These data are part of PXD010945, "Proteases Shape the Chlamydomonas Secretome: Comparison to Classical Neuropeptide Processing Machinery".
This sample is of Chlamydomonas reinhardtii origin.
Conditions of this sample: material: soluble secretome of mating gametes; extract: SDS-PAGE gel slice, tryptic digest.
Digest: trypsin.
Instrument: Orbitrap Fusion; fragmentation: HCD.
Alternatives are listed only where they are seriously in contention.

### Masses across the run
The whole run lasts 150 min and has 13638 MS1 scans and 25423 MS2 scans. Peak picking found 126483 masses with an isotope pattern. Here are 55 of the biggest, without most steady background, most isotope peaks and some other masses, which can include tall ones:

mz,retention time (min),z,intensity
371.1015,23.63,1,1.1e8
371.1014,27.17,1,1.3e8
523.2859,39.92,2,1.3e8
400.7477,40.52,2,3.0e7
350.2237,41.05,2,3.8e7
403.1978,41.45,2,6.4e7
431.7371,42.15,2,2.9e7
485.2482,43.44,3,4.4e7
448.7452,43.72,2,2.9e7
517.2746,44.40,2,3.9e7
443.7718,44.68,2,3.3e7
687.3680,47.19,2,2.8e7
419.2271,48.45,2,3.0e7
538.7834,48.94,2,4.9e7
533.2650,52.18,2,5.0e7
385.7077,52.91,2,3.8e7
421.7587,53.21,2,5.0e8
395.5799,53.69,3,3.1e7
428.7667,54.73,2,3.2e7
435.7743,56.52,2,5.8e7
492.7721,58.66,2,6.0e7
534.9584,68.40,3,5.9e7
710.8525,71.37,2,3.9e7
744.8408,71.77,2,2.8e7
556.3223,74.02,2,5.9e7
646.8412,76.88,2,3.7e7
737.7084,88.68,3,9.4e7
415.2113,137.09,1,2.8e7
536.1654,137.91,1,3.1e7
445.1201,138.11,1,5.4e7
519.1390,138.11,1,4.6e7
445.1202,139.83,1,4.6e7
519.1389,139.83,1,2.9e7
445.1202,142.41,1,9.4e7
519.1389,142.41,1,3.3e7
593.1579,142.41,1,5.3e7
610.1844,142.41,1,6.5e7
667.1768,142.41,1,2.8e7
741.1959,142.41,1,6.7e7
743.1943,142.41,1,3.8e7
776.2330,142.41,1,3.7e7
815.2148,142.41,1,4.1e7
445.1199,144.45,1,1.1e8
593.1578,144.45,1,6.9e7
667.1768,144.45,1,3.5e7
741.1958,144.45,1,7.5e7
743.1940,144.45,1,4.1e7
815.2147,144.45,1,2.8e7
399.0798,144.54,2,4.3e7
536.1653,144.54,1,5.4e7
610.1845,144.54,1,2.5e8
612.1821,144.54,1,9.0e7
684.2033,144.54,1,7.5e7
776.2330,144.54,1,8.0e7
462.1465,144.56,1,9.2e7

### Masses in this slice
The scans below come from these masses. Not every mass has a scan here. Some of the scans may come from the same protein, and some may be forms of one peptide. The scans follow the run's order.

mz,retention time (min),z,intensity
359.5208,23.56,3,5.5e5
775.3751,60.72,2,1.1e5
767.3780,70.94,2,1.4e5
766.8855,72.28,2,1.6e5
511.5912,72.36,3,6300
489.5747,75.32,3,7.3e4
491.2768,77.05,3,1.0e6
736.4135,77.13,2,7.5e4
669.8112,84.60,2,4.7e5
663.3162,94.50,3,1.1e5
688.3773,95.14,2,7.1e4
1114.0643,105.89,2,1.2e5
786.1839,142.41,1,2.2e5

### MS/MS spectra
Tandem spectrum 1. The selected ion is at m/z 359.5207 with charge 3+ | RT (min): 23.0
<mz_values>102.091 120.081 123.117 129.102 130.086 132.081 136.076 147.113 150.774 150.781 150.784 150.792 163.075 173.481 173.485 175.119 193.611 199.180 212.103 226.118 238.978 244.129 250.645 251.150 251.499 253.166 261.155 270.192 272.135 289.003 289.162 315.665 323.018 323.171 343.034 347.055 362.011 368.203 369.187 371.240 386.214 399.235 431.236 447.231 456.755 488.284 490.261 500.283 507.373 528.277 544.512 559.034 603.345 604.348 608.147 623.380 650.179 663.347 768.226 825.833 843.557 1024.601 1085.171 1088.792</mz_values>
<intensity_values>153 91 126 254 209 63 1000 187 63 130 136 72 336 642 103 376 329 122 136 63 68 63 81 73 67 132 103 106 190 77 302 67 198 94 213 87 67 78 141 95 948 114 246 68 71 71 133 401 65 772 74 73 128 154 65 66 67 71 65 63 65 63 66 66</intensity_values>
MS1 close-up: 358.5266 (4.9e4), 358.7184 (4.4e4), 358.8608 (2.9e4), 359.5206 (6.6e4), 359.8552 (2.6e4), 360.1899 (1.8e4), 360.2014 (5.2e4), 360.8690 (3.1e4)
Matched peaks:
175.119	y1
289.162	y2
386.214	y3
193.611	y3(2+)
270.192	b2
399.235	b3
528.277	b4
272.135	y2-17
368.203	y3-18
369.187	y3-17
253.166	b2-17
371.240	a3
500.283	a4
212.103	internal PN
136.076	Y immonium
Peptide call: LREEYPNR
Certainty: secure, 99%
Also possible: none found

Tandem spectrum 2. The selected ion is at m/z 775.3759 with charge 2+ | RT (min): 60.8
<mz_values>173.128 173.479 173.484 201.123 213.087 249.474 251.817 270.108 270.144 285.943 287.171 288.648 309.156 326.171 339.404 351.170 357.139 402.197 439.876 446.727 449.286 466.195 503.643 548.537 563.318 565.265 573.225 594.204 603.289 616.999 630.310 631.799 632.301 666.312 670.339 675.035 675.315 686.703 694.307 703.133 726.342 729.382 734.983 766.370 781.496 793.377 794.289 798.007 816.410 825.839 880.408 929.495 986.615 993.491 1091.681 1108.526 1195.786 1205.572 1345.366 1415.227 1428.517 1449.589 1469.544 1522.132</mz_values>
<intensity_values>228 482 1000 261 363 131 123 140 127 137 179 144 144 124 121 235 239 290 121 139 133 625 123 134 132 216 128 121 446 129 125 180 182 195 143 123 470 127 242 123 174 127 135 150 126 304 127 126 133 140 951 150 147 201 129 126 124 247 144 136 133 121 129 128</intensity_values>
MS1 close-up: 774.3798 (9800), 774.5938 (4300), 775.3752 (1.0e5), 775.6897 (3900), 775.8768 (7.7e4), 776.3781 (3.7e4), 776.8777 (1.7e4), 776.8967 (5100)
Matched peaks:
351.170	y3
466.195	y4
565.265	y5
694.307	y6
793.377	y7
880.408	y8
993.491	y9
1108.526	y10
1205.572	y11
603.289	y11(2+)
631.799	y12(2+)
675.315	y13(2+)
201.123	b2
670.339	b7
287.171	y3-64
402.197	y4-64
630.310	y6-64
729.382	y7-64
816.410	y8-64
929.495	y9-64
666.312	y13-18(2+)
270.144	b3-18
173.128	a2
766.370	parent-18(2+)
213.087	internal PD
270.108	internal GPD
326.171	internal PDL
357.139	internal SGPD
632.301	y12(2+) M+1
Peptide call: VTSGPDLSVEVN(deam)GM(ox)K
Certainty: secure, 99%
Also possible: none found

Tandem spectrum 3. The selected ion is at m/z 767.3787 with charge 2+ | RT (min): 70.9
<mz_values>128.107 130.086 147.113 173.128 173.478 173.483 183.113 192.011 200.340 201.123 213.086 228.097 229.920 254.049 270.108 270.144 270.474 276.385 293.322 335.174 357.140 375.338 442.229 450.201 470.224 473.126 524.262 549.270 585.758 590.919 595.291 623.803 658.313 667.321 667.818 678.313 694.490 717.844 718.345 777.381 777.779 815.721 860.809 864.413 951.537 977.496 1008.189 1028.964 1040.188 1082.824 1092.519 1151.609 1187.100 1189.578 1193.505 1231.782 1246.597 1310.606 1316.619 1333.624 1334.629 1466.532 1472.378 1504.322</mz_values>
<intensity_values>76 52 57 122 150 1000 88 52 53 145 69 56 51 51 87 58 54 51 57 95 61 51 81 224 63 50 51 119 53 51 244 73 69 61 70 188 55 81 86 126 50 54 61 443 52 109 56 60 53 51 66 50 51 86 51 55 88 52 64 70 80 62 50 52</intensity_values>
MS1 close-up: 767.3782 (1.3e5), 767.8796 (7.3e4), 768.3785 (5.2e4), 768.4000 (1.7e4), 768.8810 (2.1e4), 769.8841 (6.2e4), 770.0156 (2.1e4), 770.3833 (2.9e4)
Relative to scan 2, this peptide measures about 15.99 Da lighter. Recurring here: scan 2's b2. Shifted by that mass: scan 2's y3 to 335.174, y4 to 450.201, y5 to 549.270, y6 to 678.313, y7 to 777.381.
Matched peaks:
147.113	y1
335.174	y3
450.201	y4
549.270	y5
678.313	y6
777.381	y7
864.413	y8
977.496	y9
1092.519	y10
1189.578	y11
595.291	y11(2+)
1246.597	y12
623.803	y12(2+)
1333.624	y13
667.321	y13(2+)
717.844	y14(2+)
201.123	b2
442.229	b5
130.086	y1-17
658.313	y13-18(2+)
183.113	b2-18
270.144	b3-18
173.128	a2
213.086	internal PD
270.108	internal GPD
357.140	internal SGPD
667.818	y13(2+) M+1
718.345	y14(2+) M+1
1334.629	y13 M+1
Peptide call: VTSGPDLSVEVN(deam)GMK
Certainty: secure, 99%
Also possible: none found

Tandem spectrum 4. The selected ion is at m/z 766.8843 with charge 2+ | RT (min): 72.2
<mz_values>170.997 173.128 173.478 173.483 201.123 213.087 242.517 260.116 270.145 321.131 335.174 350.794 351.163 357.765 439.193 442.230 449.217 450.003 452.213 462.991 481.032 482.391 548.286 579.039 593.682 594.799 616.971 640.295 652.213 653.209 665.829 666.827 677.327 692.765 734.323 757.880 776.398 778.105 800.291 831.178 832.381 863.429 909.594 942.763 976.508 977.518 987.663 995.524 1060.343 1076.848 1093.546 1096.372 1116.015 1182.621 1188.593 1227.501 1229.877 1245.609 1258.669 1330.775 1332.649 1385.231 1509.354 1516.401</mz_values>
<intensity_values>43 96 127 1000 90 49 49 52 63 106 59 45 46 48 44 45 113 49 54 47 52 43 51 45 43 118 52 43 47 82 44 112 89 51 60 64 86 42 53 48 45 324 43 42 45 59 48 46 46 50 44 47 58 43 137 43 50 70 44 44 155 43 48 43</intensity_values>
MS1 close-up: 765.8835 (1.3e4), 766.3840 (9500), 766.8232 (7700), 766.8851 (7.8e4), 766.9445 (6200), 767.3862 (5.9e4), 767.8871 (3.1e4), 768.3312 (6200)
Against scan 3, the neutral mass is about 0.99 Da lighter. Recurring here: scan 3's b2, b5 and y3. Moved by the same mass: that scan's y4 to 449.217, y5 to 548.286, y6 to 677.327, y7 to 776.398, y8 to 863.429.
Matched peaks:
335.174	y3
449.217	y4
548.286	y5
677.327	y6
776.398	y7
863.429	y8
976.508	y9
1188.593	y11
594.799	y11(2+)
1245.609	y12
1332.649	y13
666.827	y13(2+)
201.123	b2
442.230	b5
270.145	b3-18
173.128	a2
757.880	parent-18(2+)
Peptide call: VTSGPDLSVEVNGMK
Certainty: secure, 99%
Also possible: none found

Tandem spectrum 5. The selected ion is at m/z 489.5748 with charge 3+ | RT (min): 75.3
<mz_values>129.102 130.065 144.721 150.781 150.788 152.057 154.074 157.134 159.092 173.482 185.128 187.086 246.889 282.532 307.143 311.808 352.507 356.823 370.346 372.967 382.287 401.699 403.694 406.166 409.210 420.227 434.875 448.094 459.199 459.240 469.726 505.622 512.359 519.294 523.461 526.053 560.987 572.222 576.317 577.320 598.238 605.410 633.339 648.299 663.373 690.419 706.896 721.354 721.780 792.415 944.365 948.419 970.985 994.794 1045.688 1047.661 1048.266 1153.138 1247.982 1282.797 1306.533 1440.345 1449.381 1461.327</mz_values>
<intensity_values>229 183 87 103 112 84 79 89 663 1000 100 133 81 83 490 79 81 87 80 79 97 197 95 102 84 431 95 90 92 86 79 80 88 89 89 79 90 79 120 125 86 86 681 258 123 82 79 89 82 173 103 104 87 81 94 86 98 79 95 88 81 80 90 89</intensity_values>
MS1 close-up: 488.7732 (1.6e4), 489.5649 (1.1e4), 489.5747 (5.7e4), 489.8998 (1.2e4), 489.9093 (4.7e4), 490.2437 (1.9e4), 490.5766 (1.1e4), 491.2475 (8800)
Matched peaks:
307.143	y2
154.074	y2(2+)
420.227	y3
519.294	y4
576.317	y5
633.339	y6
648.299	b6
948.419	b9
129.102	y1-18
401.699	y7-17(2+)
159.092	W immonium
Peptide call: KAFDEGWGGVIC(cam)K
Certainty: secure, 99%
Also possible: none found

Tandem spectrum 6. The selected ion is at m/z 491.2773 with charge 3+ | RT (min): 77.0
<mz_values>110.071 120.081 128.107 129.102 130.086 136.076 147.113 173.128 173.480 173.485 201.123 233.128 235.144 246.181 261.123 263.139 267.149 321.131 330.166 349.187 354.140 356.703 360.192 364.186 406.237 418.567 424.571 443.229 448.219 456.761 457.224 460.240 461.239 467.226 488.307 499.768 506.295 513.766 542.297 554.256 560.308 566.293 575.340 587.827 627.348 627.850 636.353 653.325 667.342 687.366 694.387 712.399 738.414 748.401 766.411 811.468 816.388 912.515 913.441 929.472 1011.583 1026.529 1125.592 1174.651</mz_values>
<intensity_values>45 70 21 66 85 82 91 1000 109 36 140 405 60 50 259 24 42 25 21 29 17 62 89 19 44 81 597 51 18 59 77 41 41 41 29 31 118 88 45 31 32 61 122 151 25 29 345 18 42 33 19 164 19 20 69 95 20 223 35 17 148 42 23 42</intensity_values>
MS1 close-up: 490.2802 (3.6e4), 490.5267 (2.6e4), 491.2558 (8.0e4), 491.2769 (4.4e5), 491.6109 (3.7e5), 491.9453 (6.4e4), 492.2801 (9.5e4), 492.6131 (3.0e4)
Matched peaks:
147.113	y1
246.181	y2
488.307	y4
575.340	y5
712.399	y6
356.703	y6(2+)
811.468	y7
406.237	y7(2+)
912.515	y8
456.761	y8(2+)
1011.583	y9
506.295	y9(2+)
1174.651	y10
587.827	y10(2+)
636.353	y11(2+)
424.571	y11(3+)
201.123	b2
461.239	b4
560.308	b5
129.102	y1-18
130.086	y1-17
694.387	y6-18
627.348	y11-18(2+)
443.229	b4-18
542.297	b5-18
173.128	a2
233.128	internal PY-28
235.144	internal YV-28
261.123	internal PY
263.139	internal YV
330.166	internal SEL
354.140	internal HSE
360.192	internal PYV
364.186	internal YVT
467.226	internal HSEL
110.071	H immonium
136.076	Y immonium
627.850	y11-18(2+) M+1
Peptide call: SLPYVTVHSELVK
Certainty: secure, 99%
Also possible: none found

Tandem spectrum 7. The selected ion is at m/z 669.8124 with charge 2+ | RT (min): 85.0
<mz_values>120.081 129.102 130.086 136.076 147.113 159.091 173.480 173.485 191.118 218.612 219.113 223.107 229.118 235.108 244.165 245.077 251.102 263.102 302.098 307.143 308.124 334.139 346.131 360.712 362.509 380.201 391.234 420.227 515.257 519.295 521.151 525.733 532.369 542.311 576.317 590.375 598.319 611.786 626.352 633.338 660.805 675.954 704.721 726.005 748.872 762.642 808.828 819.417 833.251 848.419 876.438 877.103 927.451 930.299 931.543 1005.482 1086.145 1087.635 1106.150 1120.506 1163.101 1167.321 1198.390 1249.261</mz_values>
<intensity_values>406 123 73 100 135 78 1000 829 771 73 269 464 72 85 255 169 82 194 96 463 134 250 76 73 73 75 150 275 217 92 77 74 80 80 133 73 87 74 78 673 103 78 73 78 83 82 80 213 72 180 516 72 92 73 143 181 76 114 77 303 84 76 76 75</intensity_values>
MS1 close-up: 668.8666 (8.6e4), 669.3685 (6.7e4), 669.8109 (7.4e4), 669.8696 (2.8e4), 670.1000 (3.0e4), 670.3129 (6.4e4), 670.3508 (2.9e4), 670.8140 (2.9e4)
Against scan 5, the neutral mass is about 128.09 Da lighter. Shared peaks include that scan's y2, y3, y4, y5 and y6.
Matched peaks:
147.113	y1
307.143	y2
420.227	y3
519.295	y4
576.317	y5
633.338	y6
819.417	y7
876.438	y8
1005.482	y9
1120.506	y10
219.113	b2
334.139	b3
129.102	y1-18
130.086	y1-17
191.118	a2
660.805	parent-18(2+)
235.108	internal FD-28
245.077	internal DE
263.102	internal FD
302.098	internal DEG
120.081	F immonium
159.091	W immonium
Peptide call: AFDEGWGGVIC(cam)K
Certainty: secure, 99%
Also possible: none found

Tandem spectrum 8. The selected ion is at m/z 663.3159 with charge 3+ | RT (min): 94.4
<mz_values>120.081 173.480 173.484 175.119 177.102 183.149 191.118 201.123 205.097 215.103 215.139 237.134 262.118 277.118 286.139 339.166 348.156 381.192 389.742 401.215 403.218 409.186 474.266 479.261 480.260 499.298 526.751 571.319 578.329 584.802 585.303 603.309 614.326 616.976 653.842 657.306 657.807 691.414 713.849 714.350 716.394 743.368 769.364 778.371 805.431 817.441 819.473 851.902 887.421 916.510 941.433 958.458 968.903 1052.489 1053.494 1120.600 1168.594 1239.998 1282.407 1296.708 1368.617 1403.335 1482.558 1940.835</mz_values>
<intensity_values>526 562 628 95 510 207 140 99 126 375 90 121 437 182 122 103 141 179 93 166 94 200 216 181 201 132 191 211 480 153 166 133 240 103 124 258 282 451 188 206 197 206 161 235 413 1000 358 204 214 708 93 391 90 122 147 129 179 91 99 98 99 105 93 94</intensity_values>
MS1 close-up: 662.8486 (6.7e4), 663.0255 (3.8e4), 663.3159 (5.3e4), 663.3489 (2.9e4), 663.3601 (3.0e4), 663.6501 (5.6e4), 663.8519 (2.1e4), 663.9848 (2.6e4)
Matched peaks:
175.119	y1
401.215	y3
571.319	y5
805.431	y7
403.218	y7(2+)
1052.489	y9
526.751	y9(2+)
657.306	y11(2+)
713.849	y12(2+)
778.371	y13(2+)
851.902	y14(2+)
887.421	y15(2+)
215.103	b2
286.139	b3
769.364	y13-18(2+)
348.156	internal AFE
120.081	F immonium
657.807	y11(2+) M+1
714.350	y12(2+) M+1
1053.494	y9 M+1
Peptide call: VDAFEINFSC(cam)PHGLPER
Certainty: secure, 99%
Also possible: none found
Probable co-eluting peptide: GFGFVTLEANAAK (2+, m/z 662.85): b2 205.097, b3 262.118, b4 409.186, y5 474.266, y6 603.309, y7 716.394, y8 817.441, y9 916.510, y11 1120.600

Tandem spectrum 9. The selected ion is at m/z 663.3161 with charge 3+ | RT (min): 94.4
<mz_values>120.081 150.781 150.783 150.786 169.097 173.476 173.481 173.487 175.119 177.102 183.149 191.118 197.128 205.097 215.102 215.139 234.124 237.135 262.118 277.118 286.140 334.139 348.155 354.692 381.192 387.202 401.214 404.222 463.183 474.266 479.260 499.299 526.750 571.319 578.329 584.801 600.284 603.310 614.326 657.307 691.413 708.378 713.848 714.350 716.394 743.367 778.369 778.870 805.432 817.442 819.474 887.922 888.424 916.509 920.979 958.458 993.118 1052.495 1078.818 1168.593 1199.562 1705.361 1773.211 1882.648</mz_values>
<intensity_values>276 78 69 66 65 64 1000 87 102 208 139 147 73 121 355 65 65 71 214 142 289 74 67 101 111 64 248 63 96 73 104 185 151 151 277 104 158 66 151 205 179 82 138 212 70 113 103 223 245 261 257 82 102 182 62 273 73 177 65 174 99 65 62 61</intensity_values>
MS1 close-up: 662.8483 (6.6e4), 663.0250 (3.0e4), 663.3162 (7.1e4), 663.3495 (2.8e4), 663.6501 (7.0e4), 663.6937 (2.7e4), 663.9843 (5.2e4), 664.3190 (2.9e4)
The same precursor as scan 8 and at about the same time. Recurring here: scan 8's y3, y5, y7, y9, y9(2+), y11(2+), y12(2+) and y13(2+).
Matched peaks:
175.119	y1
401.214	y3
571.319	y5
708.378	y6
354.692	y6(2+)
805.432	y7
1052.495	y9
526.750	y9(2+)
1199.562	y10
600.284	y10(2+)
657.307	y11(2+)
713.848	y12(2+)
778.369	y13(2+)
215.102	b2
286.140	b3
334.139	internal DAF
348.155	internal AFE
463.183	internal DAFE
120.081	F immonium
714.350	y12(2+) M+1
Peptide call: VDAFEINFSC(cam)PHGLPER
Certainty: secure, 99%
Also possible: none found
Probable co-eluting peptide: GFGFVTLEANAAK (2+, m/z 662.85): b2 205.097, b3 262.118, y5 474.266, y6 603.310, y7 716.394, y8 817.442, y9 916.509

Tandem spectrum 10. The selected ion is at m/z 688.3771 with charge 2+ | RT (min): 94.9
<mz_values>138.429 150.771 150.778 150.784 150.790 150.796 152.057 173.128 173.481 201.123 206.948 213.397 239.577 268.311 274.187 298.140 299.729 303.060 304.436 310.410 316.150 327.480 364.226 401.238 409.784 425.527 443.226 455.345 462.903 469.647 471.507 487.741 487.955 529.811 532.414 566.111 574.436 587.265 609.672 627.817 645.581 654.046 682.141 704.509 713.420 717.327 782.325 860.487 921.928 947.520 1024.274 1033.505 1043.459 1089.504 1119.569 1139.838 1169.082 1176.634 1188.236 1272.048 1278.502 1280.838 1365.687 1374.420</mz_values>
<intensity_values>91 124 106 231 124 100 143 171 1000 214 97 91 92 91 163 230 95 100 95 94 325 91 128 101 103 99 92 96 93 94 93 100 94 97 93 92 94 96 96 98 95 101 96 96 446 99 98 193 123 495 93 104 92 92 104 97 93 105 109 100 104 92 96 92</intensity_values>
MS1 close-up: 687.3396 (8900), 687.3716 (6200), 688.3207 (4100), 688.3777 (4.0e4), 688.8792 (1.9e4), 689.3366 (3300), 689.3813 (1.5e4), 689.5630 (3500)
Matched peaks:
713.420	y7
860.487	y8
947.520	y9
201.123	b2
316.150	b3
298.140	b3-18
173.128	a2
Peptide call: VTDISFPADVALK
Certainty: probable, 90%
Also possible: none found

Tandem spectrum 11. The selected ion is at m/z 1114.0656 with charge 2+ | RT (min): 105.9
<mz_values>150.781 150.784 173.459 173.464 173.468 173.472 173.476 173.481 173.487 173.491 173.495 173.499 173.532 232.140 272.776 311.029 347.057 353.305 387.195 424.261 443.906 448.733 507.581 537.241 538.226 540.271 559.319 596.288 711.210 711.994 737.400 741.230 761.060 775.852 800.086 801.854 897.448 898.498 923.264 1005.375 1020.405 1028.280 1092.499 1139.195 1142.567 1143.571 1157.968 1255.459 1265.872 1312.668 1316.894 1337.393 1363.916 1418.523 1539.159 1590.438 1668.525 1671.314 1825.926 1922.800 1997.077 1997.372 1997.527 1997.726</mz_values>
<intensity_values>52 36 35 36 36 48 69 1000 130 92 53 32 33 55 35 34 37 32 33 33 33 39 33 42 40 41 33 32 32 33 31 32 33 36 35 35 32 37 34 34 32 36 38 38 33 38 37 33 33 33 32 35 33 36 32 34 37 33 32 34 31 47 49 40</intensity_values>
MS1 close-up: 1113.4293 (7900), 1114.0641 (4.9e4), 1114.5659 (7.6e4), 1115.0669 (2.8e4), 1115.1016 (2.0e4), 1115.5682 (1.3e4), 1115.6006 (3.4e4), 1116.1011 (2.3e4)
Matched peaks:
232.140	y2
559.319	y5
898.498	y8
1142.567	y10
1312.668	y12
897.448	b11-18
1143.571	y10 M+1
Peptide call: ATGNGTAASALGLDEPIELVDGR
Certainty: uncertain, 60%
Also possible: none of these (uncertain, 40%)

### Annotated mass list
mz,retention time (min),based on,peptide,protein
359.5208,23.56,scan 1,LREEYPNR,dihydropyrimidine dehydrogenase (NADP(+)) (A0A2K3D064)
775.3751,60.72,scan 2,VTSGPDLSVEVN(deam)GM(ox)K,dihydropyrimidine dehydrogenase (NADP(+)) (A0A2K3D064)
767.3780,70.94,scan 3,VTSGPDLSVEVN(deam)GMK,dihydropyrimidine dehydrogenase (NADP(+)) (A0A2K3D064)
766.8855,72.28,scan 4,VTSGPDLSVEVNGMK,dihydropyrimidine dehydrogenase (NADP(+)) (A0A2K3D064)
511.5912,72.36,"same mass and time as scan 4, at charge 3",VTSGPDLSVEVNGMK,dihydropyrimidine dehydrogenase (NADP(+)) (A0A2K3D064)
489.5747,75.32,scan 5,KAFDEGWGGVIC(cam)K,dihydropyrimidine dehydrogenase (NADP(+)) (A0A2K3D064)
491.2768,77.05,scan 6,SLPYVTVHSELVK,dihydropyrimidine dehydrogenase (NADP(+)) (A0A2K3D064)
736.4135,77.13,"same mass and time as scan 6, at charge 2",SLPYVTVHSELVK,dihydropyrimidine dehydrogenase (NADP(+)) (A0A2K3D064)
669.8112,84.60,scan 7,AFDEGWGGVIC(cam)K,dihydropyrimidine dehydrogenase (NADP(+)) (A0A2K3D064)
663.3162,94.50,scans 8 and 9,VDAFEINFSC(cam)PHGLPER,dihydropyrimidine dehydrogenase (NADP(+)) (A0A2K3D064)
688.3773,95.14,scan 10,VTDISFPADVALK,dihydropyrimidine dehydrogenase (NADP(+)) (A0A2K3D064)
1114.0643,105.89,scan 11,ATGNGTAASALGLDEPIELVDGR (uncertain),"dihydropyrimidine dehydrogenase (NADP(+)) (A0A2K3D064), if the peptide is right"
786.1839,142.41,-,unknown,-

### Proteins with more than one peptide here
- Scans 1, 2, 3, 4, 5, 6, 7, 8, 9 and 10: 7 peptides of dihydropyrimidine dehydrogenase (NADP(+)) (CHLRE_13g578750v5, A0A2K3D064). These scans cover residues 55-69, 90-102, 152-159, 186-202, 238-250 and 382-394 of its 431 residues. Scan 11 may belong here too.